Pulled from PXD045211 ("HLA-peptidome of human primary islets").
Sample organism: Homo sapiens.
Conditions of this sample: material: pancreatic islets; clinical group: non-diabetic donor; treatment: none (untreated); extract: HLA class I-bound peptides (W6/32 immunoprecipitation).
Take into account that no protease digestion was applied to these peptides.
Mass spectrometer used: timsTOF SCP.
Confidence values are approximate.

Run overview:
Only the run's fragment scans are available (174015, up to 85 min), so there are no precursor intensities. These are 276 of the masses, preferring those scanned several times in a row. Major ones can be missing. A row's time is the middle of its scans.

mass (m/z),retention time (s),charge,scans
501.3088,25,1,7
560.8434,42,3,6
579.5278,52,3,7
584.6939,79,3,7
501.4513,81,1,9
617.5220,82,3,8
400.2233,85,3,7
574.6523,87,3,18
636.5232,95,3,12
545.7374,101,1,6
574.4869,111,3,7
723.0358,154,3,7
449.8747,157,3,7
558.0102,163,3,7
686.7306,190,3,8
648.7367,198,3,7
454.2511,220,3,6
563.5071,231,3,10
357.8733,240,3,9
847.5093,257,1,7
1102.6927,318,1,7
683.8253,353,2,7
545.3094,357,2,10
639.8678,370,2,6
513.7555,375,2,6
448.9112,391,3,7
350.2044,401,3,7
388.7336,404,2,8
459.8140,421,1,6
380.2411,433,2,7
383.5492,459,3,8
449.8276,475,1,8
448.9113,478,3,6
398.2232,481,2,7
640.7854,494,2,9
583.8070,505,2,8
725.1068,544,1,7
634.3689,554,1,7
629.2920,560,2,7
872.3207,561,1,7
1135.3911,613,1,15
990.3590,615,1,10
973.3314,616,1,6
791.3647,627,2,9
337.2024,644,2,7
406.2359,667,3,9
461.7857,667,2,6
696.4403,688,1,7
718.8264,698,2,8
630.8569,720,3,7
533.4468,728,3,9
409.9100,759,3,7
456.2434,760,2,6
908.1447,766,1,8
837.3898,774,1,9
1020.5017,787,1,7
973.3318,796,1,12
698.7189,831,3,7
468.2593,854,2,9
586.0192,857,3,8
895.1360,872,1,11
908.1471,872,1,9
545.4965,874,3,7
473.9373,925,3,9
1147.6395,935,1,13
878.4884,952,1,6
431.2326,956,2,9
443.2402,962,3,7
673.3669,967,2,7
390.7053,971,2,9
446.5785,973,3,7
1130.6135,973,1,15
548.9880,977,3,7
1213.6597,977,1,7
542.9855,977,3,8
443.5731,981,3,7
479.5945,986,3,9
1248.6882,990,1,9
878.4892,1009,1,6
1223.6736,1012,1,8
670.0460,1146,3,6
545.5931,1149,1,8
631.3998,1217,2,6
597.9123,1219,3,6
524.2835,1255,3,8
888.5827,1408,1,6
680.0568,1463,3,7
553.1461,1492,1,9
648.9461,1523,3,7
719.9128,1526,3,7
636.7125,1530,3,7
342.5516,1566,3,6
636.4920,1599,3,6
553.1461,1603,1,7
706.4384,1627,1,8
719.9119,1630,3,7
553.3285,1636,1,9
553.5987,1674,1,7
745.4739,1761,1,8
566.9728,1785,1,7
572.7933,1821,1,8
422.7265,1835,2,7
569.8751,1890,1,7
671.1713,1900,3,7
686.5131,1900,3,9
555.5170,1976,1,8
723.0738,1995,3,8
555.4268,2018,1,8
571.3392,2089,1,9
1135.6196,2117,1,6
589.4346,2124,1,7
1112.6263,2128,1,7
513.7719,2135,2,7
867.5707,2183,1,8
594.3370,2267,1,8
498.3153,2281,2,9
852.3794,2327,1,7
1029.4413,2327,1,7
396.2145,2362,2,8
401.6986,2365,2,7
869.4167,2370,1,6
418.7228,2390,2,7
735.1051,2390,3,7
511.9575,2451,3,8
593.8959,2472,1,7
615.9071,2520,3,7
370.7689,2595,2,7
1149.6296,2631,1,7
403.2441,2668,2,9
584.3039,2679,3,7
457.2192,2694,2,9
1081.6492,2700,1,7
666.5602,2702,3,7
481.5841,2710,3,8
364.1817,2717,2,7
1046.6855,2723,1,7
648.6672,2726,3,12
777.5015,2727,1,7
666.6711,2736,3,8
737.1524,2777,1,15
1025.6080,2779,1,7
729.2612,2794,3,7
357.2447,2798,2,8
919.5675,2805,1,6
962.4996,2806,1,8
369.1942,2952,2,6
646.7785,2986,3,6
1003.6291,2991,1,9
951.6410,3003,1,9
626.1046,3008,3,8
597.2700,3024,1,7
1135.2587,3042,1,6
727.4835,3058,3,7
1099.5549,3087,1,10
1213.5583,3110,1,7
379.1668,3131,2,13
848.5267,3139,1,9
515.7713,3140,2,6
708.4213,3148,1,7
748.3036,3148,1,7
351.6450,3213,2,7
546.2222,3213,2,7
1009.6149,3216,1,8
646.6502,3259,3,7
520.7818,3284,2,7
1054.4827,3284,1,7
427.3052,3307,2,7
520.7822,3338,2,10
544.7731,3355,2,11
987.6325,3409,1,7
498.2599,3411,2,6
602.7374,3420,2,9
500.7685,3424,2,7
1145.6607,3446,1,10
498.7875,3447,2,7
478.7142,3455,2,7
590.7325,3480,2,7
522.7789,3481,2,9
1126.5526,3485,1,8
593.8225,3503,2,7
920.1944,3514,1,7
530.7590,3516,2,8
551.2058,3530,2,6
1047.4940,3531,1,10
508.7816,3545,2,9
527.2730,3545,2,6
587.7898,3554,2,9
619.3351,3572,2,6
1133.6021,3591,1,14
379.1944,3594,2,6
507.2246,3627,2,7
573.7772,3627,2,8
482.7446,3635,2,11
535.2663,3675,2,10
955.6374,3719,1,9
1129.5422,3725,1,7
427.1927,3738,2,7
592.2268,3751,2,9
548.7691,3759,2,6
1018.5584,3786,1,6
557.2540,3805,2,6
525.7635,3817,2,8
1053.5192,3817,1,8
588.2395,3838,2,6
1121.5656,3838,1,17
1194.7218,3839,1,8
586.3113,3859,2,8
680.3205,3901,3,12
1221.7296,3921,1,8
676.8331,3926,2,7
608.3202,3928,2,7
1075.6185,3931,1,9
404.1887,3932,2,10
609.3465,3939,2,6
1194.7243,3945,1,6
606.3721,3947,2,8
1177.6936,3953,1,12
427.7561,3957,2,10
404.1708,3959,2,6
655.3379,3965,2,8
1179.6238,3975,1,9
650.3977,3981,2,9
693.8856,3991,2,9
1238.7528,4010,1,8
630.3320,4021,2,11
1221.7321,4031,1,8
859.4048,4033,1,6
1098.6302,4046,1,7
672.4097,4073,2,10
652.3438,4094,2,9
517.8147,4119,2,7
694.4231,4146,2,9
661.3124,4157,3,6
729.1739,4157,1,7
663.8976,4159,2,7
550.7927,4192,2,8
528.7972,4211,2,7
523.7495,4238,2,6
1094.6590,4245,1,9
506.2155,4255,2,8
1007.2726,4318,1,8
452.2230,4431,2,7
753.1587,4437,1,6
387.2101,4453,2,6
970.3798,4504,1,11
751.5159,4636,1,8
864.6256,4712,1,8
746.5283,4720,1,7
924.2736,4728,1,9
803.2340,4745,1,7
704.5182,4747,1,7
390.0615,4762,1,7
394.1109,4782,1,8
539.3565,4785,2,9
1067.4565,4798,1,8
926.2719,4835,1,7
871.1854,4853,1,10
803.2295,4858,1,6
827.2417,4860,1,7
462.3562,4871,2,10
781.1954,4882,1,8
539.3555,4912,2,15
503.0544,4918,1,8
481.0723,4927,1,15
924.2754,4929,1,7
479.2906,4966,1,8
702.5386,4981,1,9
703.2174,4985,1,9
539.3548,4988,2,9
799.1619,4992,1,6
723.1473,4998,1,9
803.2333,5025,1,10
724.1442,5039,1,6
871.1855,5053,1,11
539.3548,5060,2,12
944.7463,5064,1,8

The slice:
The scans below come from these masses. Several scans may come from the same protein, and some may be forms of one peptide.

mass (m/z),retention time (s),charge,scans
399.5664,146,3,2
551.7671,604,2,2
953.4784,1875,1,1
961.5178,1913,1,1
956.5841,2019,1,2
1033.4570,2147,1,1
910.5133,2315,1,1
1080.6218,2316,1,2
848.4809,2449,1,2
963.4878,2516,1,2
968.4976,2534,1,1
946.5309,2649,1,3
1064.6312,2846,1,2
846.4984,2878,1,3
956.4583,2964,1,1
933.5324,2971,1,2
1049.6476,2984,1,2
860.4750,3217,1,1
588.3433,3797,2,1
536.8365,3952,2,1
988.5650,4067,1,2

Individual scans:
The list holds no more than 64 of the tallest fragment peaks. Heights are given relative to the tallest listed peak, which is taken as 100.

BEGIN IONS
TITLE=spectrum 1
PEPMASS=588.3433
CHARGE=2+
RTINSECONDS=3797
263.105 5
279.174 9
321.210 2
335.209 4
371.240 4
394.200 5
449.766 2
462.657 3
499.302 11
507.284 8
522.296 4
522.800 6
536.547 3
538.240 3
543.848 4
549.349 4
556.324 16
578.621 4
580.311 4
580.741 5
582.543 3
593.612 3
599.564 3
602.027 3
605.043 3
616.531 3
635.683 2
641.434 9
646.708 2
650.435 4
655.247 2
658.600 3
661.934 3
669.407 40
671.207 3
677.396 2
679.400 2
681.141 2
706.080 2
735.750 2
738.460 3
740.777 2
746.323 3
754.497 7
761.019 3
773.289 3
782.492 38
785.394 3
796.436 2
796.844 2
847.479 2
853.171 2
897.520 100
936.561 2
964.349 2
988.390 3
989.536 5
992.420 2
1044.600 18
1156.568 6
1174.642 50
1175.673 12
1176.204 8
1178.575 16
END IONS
Fragment annotation:
m/z 279.174: y2
m/z 394.200: y3
m/z 507.284: y4
m/z 677.396: y6
m/z 371.240: b3
m/z 499.302: b4
m/z 556.324: b5
m/z 669.407: b6
m/z 335.209: b6^2+
m/z 782.492: b7
m/z 897.520: b8
m/z 1044.600: b9
m/z 522.800: b9^2+
m/z 754.497: a7
m/z 1175.673: parent
m/z 263.105: int. DF
Sequence: RTIQGLIDFI
Conf.: 99%

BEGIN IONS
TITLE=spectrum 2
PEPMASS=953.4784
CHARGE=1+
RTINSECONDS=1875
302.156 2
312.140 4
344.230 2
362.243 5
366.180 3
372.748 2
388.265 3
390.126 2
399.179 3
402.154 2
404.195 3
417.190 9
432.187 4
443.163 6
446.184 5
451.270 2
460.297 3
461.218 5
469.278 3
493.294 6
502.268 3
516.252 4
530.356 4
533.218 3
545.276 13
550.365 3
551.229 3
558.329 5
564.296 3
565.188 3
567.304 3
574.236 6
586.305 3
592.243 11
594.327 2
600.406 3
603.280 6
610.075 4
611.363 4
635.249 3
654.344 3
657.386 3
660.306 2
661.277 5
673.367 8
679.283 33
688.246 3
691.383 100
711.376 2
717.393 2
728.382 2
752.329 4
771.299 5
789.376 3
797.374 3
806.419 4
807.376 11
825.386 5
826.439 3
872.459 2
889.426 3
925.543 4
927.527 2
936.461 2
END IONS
Fragment annotation:
m/z 362.243: y3
m/z 493.294: y4
m/z 594.327: y5
m/z 691.383: y6
m/z 806.419: y7
m/z 461.218: b4
m/z 592.243: b5
m/z 679.283: b6
m/z 807.376: b7
m/z 344.230: y3-H2O
m/z 673.367: y6-H2O
m/z 574.236: b5-H2O
m/z 661.277: b6-H2O
m/z 789.376: b7-H2O
m/z 936.461: parent-NH3
m/z 417.190: int. PTMS
m/z 545.276: int. PTMSK
Sequence: FDPTMSKK
Conf.: 99%

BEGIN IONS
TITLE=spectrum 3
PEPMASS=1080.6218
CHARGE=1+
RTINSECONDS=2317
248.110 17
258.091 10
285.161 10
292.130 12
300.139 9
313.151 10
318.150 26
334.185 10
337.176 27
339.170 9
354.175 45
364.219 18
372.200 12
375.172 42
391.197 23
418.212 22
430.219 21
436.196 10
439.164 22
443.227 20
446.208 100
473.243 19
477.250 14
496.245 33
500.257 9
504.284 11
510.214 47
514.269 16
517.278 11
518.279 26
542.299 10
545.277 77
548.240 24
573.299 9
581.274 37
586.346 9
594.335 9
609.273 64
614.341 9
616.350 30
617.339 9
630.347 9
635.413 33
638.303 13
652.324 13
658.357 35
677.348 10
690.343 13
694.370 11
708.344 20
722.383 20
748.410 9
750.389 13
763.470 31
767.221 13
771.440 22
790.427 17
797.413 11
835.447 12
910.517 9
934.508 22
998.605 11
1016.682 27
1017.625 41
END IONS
Fragment annotation:
m/z 635.413: y5
m/z 763.470: y7
m/z 910.517: y8
m/z 318.150: b3
m/z 375.172: b4
m/z 446.208: b5
m/z 609.273: b6
m/z 708.344: b7
m/z 934.508: b9
m/z 545.277: b6-CH4SO
m/z 690.343: b7-H2O
m/z 418.212: a5
m/z 581.274: a6
m/z 292.130: int. GAY
m/z 391.197: int. GAYV
m/z 439.164: int. M(+15.99)GAY
Sequence: AVM(+15.99)GAYVLLK
Conf.: 99%

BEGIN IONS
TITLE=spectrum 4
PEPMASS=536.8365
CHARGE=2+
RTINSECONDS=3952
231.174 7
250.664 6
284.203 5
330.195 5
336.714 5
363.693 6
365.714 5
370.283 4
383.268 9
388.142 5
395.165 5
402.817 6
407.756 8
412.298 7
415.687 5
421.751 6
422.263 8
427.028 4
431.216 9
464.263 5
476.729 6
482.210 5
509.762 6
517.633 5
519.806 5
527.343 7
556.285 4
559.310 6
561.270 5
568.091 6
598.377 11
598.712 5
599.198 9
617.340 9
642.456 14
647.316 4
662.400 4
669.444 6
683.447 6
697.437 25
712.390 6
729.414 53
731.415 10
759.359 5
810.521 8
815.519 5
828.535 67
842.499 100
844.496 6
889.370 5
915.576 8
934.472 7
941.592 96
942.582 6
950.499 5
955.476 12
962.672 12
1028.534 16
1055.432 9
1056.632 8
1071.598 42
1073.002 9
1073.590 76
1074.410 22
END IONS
Fragment annotation:
m/z 231.174: y2
m/z 642.456: y6
m/z 828.535: y7
m/z 431.216: b3
m/z 559.310: b4
m/z 729.414: b6
m/z 842.499: b7
m/z 421.751: b7^2+
m/z 712.390: b6-NH3
m/z 284.203: int. GLI
m/z 383.268: int. GLIV
m/z 412.298: int. KGLI
Sequence: MIWKGLIVL
Conf.: 99%

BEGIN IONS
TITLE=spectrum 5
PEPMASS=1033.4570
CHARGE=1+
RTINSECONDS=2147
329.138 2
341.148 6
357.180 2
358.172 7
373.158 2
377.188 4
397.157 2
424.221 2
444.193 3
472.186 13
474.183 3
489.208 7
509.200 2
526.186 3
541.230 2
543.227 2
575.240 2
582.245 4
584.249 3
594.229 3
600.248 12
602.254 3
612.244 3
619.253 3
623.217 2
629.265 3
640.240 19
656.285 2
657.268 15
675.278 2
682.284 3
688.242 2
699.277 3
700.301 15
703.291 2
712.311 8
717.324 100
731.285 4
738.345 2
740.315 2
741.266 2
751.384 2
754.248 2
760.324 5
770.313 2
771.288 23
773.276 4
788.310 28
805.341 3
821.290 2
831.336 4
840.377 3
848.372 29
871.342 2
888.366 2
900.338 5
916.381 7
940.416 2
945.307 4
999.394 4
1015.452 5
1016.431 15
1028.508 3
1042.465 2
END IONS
Fragment annotation:
m/z 377.188: y3
m/z 717.324: y6
m/z 848.372: y7
m/z 543.227: b5
m/z 657.268: b6
m/z 788.310: b7
m/z 916.381: b8
m/z 602.254: y5-H2O
m/z 700.301: y6-NH3
m/z 831.336: y7-NH3
m/z 397.157: b4-NH3
m/z 640.240: b6-NH3
m/z 770.313: b7-H2O
m/z 771.288: b7-NH3
m/z 760.324: a7
m/z 888.366: a8
m/z 1015.452: parent-H2O
m/z 1016.431: parent-NH3
m/z 341.148: int. PEN
m/z 472.186: int. MPEN
m/z 600.248: int. PENMQ
Sequence: GQMPENMQV
Conf.: 99%

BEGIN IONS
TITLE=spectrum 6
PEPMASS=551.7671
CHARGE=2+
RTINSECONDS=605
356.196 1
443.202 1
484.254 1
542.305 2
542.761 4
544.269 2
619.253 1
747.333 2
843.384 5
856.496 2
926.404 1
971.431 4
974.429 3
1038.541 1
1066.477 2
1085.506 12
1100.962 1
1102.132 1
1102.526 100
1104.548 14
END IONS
Fragment annotation:
m/z 356.196: y3
m/z 484.254: y4
m/z 843.384: y7
m/z 974.429: y8
m/z 747.333: b6
m/z 971.431: b8
m/z 542.761: parent-H2O^2+
m/z 1102.526: parent
Sequence: KMTEEQHSL
Conf.: 90%

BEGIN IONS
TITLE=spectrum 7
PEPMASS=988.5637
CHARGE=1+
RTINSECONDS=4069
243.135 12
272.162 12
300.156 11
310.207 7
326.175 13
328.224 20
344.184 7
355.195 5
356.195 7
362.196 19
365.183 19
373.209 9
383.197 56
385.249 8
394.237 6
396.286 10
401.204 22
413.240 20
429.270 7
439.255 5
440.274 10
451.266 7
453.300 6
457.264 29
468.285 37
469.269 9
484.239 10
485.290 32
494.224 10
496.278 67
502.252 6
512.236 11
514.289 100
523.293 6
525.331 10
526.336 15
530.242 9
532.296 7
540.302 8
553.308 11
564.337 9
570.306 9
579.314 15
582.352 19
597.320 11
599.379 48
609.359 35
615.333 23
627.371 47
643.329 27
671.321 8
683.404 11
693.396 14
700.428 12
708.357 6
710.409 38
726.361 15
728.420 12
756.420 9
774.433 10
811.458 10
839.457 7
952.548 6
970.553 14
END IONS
Fragment annotation:
m/z 362.196: y3
m/z 532.296: y5
m/z 774.433: y7
m/z 328.224: b3
m/z 457.264: b4
m/z 514.289: b5
m/z 627.371: b6
m/z 728.420: b7
m/z 243.135: y2-H2O
m/z 344.184: y3-H2O
m/z 643.329: y6-H2O
m/z 756.420: y7-H2O
m/z 439.255: b4-H2O
m/z 496.278: b5-H2O
m/z 609.359: b6-H2O
m/z 710.409: b7-H2O
m/z 839.457: b8-H2O
m/z 429.270: a4
m/z 599.379: a6
m/z 700.428: a7
m/z 970.553: parent-H2O
m/z 272.162: int. GLT
m/z 300.156: int. LEG
m/z 401.204: int. EGLT
m/z 413.240: int. LLEG
Sequence: TLLEGLTEL
Conf.: 99%

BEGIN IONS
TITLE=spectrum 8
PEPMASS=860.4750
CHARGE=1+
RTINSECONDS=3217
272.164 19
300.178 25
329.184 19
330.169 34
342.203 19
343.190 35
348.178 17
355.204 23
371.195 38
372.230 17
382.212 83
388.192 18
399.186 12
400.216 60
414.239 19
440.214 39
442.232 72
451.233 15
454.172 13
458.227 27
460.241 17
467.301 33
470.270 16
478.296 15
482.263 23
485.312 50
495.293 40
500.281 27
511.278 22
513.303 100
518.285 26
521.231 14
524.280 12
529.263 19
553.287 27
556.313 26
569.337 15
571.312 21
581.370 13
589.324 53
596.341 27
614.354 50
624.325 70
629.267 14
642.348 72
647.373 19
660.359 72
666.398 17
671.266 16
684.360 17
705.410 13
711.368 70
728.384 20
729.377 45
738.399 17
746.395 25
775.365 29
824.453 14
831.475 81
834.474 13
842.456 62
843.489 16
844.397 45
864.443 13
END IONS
Fragment annotation:
m/z 348.178: y3
m/z 518.285: y5
m/z 589.324: y6
m/z 660.359: y7
m/z 272.164: b3
m/z 343.190: b4
m/z 400.216: b5
m/z 513.303: b6
m/z 642.348: b7
m/z 729.377: b8
m/z 330.169: y3-H2O
m/z 500.281: y5-H2O
m/z 571.312: y6-H2O
m/z 382.212: b5-H2O
m/z 495.293: b6-H2O
m/z 624.325: b7-H2O
m/z 711.368: b8-H2O
m/z 372.230: a5
m/z 485.312: a6
m/z 614.354: a7
m/z 842.456: parent-H2O
m/z 371.195: int. AGLE
Sequence: SLAAGLESL
Conf.: 98%

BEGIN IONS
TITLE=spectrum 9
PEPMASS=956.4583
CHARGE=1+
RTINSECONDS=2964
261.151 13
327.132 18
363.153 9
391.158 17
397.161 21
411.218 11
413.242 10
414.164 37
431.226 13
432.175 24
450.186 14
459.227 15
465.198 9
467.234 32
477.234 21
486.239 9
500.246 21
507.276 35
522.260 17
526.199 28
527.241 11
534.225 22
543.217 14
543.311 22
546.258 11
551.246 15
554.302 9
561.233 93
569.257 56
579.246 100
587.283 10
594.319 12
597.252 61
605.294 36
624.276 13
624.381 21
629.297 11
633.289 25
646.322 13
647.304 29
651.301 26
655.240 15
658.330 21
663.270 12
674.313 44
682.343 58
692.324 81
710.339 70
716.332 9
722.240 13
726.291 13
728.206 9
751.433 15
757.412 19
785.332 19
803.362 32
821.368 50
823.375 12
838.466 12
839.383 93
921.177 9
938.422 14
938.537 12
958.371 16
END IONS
Fragment annotation:
m/z 594.319: y5
m/z 363.153: b4
m/z 450.186: b5
m/z 597.252: b6
m/z 710.339: b7
m/z 839.383: b8
m/z 432.175: b5-H2O
m/z 579.246: b6-H2O
m/z 692.324: b7-H2O
m/z 821.368: b8-H2O
m/z 569.257: a6
m/z 682.343: a7
m/z 477.234: int. SFLE
Sequence: STSSSFLEV
Conf.: 95%
Looks chimeric with: VVVDPIQSV/1 at m/z 955.56, with b4 413.242, y5 543.311, b7 751.433, y7 757.412, b8 838.466

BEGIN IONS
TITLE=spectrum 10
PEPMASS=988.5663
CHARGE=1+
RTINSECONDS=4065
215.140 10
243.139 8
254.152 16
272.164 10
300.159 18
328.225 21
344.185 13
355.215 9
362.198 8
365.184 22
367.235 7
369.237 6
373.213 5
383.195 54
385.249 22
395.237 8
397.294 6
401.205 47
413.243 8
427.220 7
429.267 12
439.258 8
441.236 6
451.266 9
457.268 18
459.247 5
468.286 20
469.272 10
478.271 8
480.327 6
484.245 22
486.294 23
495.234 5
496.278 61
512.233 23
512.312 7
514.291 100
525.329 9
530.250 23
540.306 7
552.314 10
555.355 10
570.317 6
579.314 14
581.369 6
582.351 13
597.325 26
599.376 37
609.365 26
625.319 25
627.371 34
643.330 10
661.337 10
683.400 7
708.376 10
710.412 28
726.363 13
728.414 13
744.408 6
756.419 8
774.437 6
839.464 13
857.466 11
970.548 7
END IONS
The same precursor as scan 7 and at about the same time. Shared peaks include that scan's b3, b4, b5, b6, b7, y3 and y7.
Fragment annotation:
m/z 362.198: y3
m/z 661.337: y6
m/z 774.437: y7
m/z 215.140: b2
m/z 328.225: b3
m/z 457.268: b4
m/z 514.291: b5
m/z 627.371: b6
m/z 728.414: b7
m/z 857.466: b8
m/z 243.139: y2-H2O
m/z 344.185: y3-H2O
m/z 643.330: y6-H2O
m/z 756.419: y7-H2O
m/z 439.258: b4-H2O
m/z 496.278: b5-H2O
m/z 609.365: b6-H2O
m/z 710.412: b7-H2O
m/z 839.464: b8-H2O
m/z 429.267: a4
m/z 486.294: a5
m/z 599.376: a6
m/z 970.548: parent-H2O
m/z 254.152: int. GLT-H2O
m/z 272.164: int. GLT
m/z 300.159: int. LEG
m/z 401.205: int. EGLT
m/z 413.243: int. LLEG
Sequence: TLLEGLTEL
Conf.: 99%

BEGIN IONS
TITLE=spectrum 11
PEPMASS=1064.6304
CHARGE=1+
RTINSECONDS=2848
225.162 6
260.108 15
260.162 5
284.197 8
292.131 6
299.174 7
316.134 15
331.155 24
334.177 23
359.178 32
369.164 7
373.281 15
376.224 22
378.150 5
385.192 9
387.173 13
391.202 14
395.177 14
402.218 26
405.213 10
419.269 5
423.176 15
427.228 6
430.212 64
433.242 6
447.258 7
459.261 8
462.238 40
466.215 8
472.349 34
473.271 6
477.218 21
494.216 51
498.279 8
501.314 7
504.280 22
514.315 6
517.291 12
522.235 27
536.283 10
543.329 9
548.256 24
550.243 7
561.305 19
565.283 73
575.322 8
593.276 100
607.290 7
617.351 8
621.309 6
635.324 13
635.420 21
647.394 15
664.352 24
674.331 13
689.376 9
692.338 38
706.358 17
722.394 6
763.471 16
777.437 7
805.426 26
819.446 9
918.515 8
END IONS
Relative to scan 3, this peptide measures about 15.99 Da lighter. Recurring here: scan 3's y5 and y7. Moved by the same mass: that scan's b4 to 359.178, b5 to 430.212, b6 to 593.276, b7 to 692.338, b9 to 918.515.
Fragment annotation:
m/z 373.281: y3
m/z 472.349: y4
m/z 635.420: y5
m/z 763.471: y7
m/z 359.178: b4
m/z 430.212: b5
m/z 593.276: b6
m/z 692.338: b7
m/z 805.426: b8
m/z 918.515: b9
m/z 674.331: b7-H2O
m/z 402.218: a5
m/z 565.283: a6
m/z 664.352: a7
m/z 777.437: a8
m/z 260.108: int. MGA
m/z 292.131: int. GAY
m/z 334.177: int. AYV
m/z 376.224: int. YVL
m/z 391.202: int. GAYV
m/z 423.176: int. MGAY
m/z 447.258: int. AYVL
Sequence: AVMGAYVLLK
Conf.: 99%

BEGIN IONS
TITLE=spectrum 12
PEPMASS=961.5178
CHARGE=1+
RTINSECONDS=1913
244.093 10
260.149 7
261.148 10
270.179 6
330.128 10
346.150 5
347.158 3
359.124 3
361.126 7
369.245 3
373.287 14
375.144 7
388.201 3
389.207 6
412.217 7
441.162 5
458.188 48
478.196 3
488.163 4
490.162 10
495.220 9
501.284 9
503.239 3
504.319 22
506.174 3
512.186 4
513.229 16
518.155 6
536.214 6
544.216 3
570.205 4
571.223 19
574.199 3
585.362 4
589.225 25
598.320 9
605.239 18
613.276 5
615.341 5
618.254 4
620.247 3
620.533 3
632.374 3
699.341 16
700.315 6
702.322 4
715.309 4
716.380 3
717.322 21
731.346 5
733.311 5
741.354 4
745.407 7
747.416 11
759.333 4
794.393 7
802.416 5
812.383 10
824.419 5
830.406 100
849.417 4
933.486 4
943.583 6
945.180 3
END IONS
Fragment annotation:
m/z 373.287: y3
m/z 504.319: y4
m/z 632.374: y5
m/z 747.416: y6
m/z 330.128: b3
m/z 458.188: b4
m/z 589.225: b5
m/z 717.322: b6
m/z 830.406: b7
m/z 615.341: y5-NH3
m/z 441.162: b4-NH3
m/z 571.223: b5-H2O
m/z 812.383: b7-H2O
m/z 802.416: a7
m/z 244.093: int. DQ
m/z 359.124: int. DDQ
m/z 388.201: int. QMK
m/z 490.162: int. DDQM
m/z 501.284: int. QMKL
Sequence: VDDQMKLL
Conf.: 99%

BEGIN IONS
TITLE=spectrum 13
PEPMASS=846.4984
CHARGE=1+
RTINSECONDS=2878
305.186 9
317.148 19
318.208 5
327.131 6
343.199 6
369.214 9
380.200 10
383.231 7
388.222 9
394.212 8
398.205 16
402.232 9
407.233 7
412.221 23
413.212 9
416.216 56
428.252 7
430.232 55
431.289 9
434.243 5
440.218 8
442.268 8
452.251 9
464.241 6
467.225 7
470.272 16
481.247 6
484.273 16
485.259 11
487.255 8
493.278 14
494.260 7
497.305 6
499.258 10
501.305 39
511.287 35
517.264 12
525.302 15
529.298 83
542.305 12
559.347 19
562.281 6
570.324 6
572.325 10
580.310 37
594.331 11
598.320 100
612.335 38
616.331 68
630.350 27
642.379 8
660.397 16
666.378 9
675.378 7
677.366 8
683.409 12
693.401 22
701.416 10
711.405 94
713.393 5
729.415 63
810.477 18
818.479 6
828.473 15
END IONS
Fragment annotation:
m/z 318.208: y3
m/z 431.289: y4
m/z 559.347: y5
m/z 660.397: y6
m/z 416.216: b4
m/z 529.298: b5
m/z 616.331: b6
m/z 729.415: b7
m/z 642.379: y6-H2O
m/z 398.205: b4-H2O
m/z 511.287: b5-H2O
m/z 598.320: b6-H2O
m/z 711.405: b7-H2O
m/z 388.222: a4
m/z 501.305: a5
m/z 701.416: a7
m/z 828.473: parent-H2O
m/z 317.148: int. STQ
m/z 343.199: int. TQL
m/z 430.232: int. STQL
m/z 442.268: int. QLSL
Sequence: VSTQLSLV
Conf.: 95%

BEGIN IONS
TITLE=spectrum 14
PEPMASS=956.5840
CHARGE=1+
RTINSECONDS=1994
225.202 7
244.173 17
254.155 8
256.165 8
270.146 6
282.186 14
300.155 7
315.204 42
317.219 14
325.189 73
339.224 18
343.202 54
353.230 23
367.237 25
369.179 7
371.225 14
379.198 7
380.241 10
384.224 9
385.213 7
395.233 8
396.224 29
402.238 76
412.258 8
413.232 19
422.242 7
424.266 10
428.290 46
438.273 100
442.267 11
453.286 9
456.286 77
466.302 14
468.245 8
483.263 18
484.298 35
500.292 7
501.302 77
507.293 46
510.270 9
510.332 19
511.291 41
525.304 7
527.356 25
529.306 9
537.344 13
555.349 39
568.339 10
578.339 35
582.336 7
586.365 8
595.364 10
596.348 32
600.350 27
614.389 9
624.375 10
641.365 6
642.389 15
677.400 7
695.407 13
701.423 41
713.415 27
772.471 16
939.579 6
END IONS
Fragment annotation:
m/z 244.173: y2
m/z 315.204: y3
m/z 402.238: y4
m/z 501.302: y5
m/z 614.389: y6
m/z 701.423: y7
m/z 772.471: y8
m/z 256.165: b3
m/z 343.202: b4
m/z 456.286: b5
m/z 555.349: b6
m/z 642.389: b7
m/z 713.415: b8
m/z 384.224: y4-H2O
m/z 484.298: y5-NH3
m/z 438.273: b5-H2O
m/z 537.344: b6-H2O
m/z 624.375: b7-H2O
m/z 695.407: b8-H2O
m/z 428.290: a5
m/z 527.356: a6
m/z 939.579: parent-NH3
m/z 371.225: int. ASLV
Sequence: ALASLVSAPK
Conf.: 99%

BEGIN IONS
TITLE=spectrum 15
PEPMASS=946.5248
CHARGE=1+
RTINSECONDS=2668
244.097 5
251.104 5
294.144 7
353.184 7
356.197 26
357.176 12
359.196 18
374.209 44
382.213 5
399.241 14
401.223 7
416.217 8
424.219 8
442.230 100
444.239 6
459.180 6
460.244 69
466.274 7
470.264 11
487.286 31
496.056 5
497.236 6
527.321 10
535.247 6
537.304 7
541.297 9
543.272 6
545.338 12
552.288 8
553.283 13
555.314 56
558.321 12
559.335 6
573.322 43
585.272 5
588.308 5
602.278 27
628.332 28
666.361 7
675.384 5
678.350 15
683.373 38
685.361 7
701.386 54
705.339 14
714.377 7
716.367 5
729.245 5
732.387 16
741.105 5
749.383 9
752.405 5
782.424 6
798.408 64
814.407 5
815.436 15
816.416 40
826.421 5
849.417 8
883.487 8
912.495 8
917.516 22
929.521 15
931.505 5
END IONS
Fragment annotation:
m/z 374.209: y3
m/z 487.286: y4
m/z 558.321: y5
m/z 732.387: y7
m/z 460.244: b5
m/z 573.322: b6
m/z 701.386: b7
m/z 815.436: b8
m/z 356.197: y3-H2O
m/z 470.264: y4-NH3
m/z 541.297: y5-NH3
m/z 628.332: y6-NH3
m/z 714.377: y7-H2O
m/z 442.230: b5-H2O
m/z 555.314: b6-H2O
m/z 683.373: b7-H2O
m/z 798.408: b8-NH3
m/z 545.338: a6
m/z 929.521: parent-NH3
m/z 359.196: int. ISSA
Sequence: TISSAIQNI
Conf.: 99%

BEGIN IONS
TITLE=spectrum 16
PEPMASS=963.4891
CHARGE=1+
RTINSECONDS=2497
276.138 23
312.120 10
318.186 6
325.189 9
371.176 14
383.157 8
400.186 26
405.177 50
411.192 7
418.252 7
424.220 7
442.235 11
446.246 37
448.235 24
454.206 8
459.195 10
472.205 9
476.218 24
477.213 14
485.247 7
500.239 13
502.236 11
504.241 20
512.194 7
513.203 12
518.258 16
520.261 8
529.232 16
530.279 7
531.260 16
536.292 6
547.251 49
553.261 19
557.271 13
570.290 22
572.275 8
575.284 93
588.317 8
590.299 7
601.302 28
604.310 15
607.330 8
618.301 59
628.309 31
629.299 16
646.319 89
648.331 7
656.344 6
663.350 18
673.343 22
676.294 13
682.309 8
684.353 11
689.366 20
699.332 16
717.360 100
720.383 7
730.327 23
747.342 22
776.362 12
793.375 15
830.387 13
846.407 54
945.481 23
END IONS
Fragment annotation:
m/z 518.258: y5
m/z 793.375: y7
m/z 318.186: b3
m/z 446.246: b4
m/z 575.284: b5
m/z 646.319: b6
m/z 717.360: b7
m/z 846.407: b8
m/z 500.239: y5-H2O
m/z 776.362: y7-NH3
m/z 557.271: b5-H2O
m/z 628.309: b6-H2O
m/z 629.299: b6-NH3
m/z 699.332: b7-H2O
m/z 418.252: a4
m/z 689.366: a7
m/z 945.481: parent-H2O
m/z 276.138: int. FQ
m/z 400.186: int. QEAA
m/z 405.177: int. FQE
m/z 476.218: int. FQEA
m/z 504.241: int. VFQE
m/z 477.213: int. FQEA isotope
Sequence: AVFQEAAEV
Conf.: 99%

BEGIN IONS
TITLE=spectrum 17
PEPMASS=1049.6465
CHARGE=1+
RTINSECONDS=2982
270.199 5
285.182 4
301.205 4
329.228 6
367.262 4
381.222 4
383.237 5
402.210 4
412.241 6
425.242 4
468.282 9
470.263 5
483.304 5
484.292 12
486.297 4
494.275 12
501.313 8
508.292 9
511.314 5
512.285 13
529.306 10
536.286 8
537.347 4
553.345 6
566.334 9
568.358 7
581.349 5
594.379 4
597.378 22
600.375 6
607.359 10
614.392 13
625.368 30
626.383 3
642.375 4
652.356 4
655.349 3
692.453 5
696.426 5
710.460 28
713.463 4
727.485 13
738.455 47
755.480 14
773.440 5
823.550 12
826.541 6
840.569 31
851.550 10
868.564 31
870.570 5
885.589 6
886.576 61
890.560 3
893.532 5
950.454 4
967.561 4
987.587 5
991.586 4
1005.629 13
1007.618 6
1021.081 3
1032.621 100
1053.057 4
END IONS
Fragment annotation:
m/z 893.532: y8
m/z 270.199: b2
m/z 529.306: b5
m/z 642.375: b6
m/z 755.480: b7
m/z 868.564: b8
m/z 511.314: b5-H2O
m/z 512.285: b5-NH3
m/z 625.368: b6-NH3
m/z 738.455: b7-NH3
m/z 851.550: b8-NH3
m/z 501.313: a5
m/z 614.392: a6
m/z 727.485: a7
m/z 840.569: a8
m/z 1032.621: parent-NH3
Sequence: RIASTLLLY
Conf.: 99%

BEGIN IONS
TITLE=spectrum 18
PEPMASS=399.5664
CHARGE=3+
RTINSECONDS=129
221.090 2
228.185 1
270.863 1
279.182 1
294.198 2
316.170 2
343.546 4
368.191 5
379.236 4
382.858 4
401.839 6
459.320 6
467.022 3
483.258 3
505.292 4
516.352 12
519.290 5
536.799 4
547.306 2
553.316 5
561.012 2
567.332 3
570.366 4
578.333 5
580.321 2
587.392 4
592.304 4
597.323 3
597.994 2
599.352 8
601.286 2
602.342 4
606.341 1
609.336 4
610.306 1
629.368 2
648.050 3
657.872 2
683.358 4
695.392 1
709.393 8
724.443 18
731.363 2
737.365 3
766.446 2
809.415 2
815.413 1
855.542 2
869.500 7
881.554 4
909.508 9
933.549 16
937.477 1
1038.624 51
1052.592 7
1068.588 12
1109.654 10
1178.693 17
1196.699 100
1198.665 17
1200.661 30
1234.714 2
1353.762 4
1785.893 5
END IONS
Fragment annotation:
m/z 459.320: y4
m/z 516.352: y5
m/z 587.392: y6
m/z 294.198: y6^2+
m/z 724.443: y7
m/z 1038.624: y9
m/z 1109.654: y10
m/z 610.306: b5
m/z 809.415: b8
m/z 570.366: y6-NH3
m/z 592.304: b5-H2O
m/z 1196.699: parent
Sequence: SAWKHAGALKK
Conf.: 99%

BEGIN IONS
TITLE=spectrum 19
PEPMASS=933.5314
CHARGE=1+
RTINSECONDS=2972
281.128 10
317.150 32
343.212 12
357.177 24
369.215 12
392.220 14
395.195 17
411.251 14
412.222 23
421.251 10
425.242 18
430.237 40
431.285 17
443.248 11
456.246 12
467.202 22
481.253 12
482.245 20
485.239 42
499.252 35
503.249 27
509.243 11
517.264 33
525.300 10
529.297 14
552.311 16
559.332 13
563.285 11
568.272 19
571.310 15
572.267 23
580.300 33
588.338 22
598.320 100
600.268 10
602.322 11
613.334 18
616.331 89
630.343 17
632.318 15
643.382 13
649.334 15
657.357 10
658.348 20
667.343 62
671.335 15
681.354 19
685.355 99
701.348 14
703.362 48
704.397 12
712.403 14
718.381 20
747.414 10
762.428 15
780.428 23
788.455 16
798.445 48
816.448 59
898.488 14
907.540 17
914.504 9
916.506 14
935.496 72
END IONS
Against scan 13, the neutral mass is about 87.03 Da heavier. The peaks in common include scan 13's y4. Shifted by that mass: that scan's b4 to 503.249 (b5 here), b5 to 616.331 (b6 here), b6 to 703.362 (b7 here), b7 to 816.448 (b8 here), y6 to 747.414 (y7 here).
Fragment annotation:
m/z 431.285: y4
m/z 747.414: y7
m/z 503.249: b5
m/z 616.331: b6
m/z 703.362: b7
m/z 816.448: b8
m/z 357.177: b4-H2O
m/z 485.239: b5-H2O
m/z 598.320: b6-H2O
m/z 685.355: b7-H2O
m/z 798.445: b8-H2O
m/z 588.338: a6
m/z 788.455: a8
m/z 916.506: parent-NH3
m/z 317.150: int. STQ
Sequence: SVSTQLSLV
Conf.: 99%

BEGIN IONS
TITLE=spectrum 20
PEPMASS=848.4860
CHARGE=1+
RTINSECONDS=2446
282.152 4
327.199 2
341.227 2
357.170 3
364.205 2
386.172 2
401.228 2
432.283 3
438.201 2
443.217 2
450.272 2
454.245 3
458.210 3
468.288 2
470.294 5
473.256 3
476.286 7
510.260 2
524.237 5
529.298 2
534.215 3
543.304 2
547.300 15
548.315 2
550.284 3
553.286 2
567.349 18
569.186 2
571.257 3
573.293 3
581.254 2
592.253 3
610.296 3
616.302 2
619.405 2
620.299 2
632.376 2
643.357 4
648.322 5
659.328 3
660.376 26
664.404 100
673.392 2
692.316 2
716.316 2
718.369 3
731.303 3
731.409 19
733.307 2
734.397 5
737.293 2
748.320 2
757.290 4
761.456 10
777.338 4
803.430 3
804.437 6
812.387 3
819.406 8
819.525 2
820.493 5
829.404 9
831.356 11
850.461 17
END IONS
Fragment annotation:
m/z 470.294: y5
m/z 567.349: y6
m/z 664.404: y7
m/z 761.456: y8
m/z 282.152: b3
m/z 547.300: b6
m/z 660.376: b7
m/z 731.409: b8
m/z 632.376: a7
m/z 450.272: int. PPAIA
m/z 476.286: int. PPPAI
Sequence: SPPPPAIAV
Conf.: 99%

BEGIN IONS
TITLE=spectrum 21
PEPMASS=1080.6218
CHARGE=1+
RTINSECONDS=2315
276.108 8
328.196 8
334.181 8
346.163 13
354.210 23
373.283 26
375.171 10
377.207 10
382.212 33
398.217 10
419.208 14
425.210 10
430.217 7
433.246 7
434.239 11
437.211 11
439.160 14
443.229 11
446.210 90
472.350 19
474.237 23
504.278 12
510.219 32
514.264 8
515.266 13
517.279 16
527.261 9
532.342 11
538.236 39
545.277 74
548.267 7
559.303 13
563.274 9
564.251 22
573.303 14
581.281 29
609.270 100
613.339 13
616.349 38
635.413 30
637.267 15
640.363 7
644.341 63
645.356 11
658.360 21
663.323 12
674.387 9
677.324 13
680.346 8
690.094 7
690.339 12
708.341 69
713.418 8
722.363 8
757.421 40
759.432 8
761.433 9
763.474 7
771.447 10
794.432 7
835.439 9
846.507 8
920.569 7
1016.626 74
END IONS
Same precursor as scan 3 and at about the same time. Shared peaks include that scan's b4, b5, b6, b7, y5 and y7.
Fragment annotation:
m/z 373.283: y3
m/z 472.350: y4
m/z 635.413: y5
m/z 763.474: y7
m/z 375.171: b4
m/z 446.210: b5
m/z 609.270: b6
m/z 708.341: b7
m/z 846.507: y8-CH4SO
m/z 382.212: b5-CH4SO
m/z 545.277: b6-CH4SO
m/z 644.341: b7-CH4SO
m/z 690.339: b7-H2O
m/z 757.421: b8-CH4SO
m/z 581.281: a6
m/z 680.346: a7
m/z 1016.626: parent-CH4SO
m/z 334.181: int. AYV
m/z 439.160: int. M(+15.99)GAY
Sequence: AVM(+15.99)GAYVLLK
Conf.: 99%

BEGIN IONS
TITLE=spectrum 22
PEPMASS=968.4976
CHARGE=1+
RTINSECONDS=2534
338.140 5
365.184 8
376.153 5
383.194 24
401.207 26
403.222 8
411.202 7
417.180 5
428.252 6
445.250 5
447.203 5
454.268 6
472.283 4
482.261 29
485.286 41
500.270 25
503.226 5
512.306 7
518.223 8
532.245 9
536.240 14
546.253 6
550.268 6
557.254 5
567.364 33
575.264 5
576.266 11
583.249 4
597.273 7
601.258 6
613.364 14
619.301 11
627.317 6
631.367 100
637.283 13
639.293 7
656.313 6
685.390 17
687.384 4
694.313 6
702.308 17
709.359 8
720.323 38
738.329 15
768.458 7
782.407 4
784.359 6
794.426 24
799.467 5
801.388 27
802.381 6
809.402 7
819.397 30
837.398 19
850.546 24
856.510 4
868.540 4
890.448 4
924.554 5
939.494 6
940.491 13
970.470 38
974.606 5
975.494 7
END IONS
Fragment annotation:
m/z 631.367: y6
m/z 794.426: y7
m/z 338.140: b3
m/z 536.240: b5
m/z 637.283: b6
m/z 738.329: b7
m/z 837.398: b8
m/z 613.364: y6-H2O
m/z 417.180: b4-H2O
m/z 518.223: b5-H2O
m/z 720.323: b7-H2O
m/z 819.397: b8-H2O
m/z 809.402: a8
m/z 401.207: int. PTTT
m/z 403.222: int. TTTV
m/z 500.270: int. PTTTV
Sequence: SSYPTTTVL
Conf.: 99%

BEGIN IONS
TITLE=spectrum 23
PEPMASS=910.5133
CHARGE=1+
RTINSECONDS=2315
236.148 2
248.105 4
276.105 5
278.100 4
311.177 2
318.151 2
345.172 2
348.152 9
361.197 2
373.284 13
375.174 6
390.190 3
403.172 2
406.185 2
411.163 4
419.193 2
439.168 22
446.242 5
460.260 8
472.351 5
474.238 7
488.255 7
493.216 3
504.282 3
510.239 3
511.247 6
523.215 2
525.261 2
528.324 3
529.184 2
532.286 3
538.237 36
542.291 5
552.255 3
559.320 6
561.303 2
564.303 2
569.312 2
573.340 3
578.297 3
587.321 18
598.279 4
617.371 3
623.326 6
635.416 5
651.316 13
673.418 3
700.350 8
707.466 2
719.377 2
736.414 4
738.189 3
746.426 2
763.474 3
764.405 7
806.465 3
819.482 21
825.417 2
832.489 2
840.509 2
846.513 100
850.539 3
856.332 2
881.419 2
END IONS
Against scan 3, this peptide measures about 170.11 Da lighter. Shared peaks include scan 3's y5 and y7. Shifted by that mass: that scan's b5 to 276.105 (b3 here), b6 to 439.168 (b4 here), b7 to 538.237 (b5 here), b9 to 764.405 (b7 here).
Fragment annotation:
m/z 373.284: y3
m/z 472.351: y4
m/z 635.416: y5
m/z 763.474: y7
m/z 276.105: b3
m/z 439.168: b4
m/z 538.237: b5
m/z 651.316: b6
m/z 764.405: b7
m/z 375.174: b4-CH4SO
m/z 474.238: b5-CH4SO
m/z 587.321: b6-CH4SO
m/z 248.105: a3
m/z 510.239: a5
m/z 623.326: a6
m/z 736.414: a7
m/z 846.513: parent-CH4SO
Sequence: M(+15.99)GAYVLLK
Conf.: 99%

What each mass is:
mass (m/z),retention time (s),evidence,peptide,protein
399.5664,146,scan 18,SAWKHAGALKK,UBR3
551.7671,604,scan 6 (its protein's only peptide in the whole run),KMTEEQHSL,IFT74 (rests on one peptide)
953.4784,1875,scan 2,FDPTMSKK,EIF2S2
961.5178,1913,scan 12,VDDQMKLL,NR5A2
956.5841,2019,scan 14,ALASLVSAPK,SLC12A2 (or a close relative)
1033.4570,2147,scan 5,GQMPENMQV,NR5A2
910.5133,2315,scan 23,M(+15.99)GAYVLLK,SEC11C
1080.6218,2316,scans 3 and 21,AVM(+15.99)GAYVLLK,SEC11C
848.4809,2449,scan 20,SPPPPAIAV,HERC1
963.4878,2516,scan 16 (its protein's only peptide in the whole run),AVFQEAAEV,RHOD (rests on one peptide)
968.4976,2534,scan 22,SSYPTTTVL,HERC1
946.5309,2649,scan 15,TISSAIQNI,NR5A2
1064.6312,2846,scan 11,AVMGAYVLLK,SEC11C
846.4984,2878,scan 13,VSTQLSLV,SMIM30
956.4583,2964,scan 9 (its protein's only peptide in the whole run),STSSSFLEV,ATP2C1 (rests on one peptide)
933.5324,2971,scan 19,SVSTQLSLV,SMIM30
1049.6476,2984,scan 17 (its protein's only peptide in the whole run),RIASTLLLY,TBK1 (rests on one peptide)
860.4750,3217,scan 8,SLAAGLESL,HERC1
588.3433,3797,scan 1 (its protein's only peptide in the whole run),RTIQGLIDFI,ATG12 (rests on one peptide)
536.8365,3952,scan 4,MIWKGLIVL,SEC11C
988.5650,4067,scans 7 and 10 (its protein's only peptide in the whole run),TLLEGLTEL,NME5 (rests on one peptide)

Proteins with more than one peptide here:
- Scans 3, 4, 11, 21 and 23: 3 peptides of Signal peptidase complex catalytic subunit SEC11C (SEC11C, Q9BY50). These scans cover residues 46-54 and 180-189 of its 192 residues.
- Scans 5, 12 and 15: 3 peptides of Nuclear receptor subfamily 5 group A member 2 (NR5A2, O00482). These scans cover residues 60-68, 208-216 and 371-378 of its 541 residues.
- Scans 8, 20 and 22: 3 peptides of Probable E3 ubiquitin-protein ligase HERC1 (HERC1, Q15751). These scans cover residues 2686-2694, 2747-2755 and 3205-3213 of its 4861 residues.
- Scans 13 and 19: 2 peptides of Small integral membrane protein 30 (SMIM30, A4D0T7). These scans cover residues 3-11 of its 59 residues.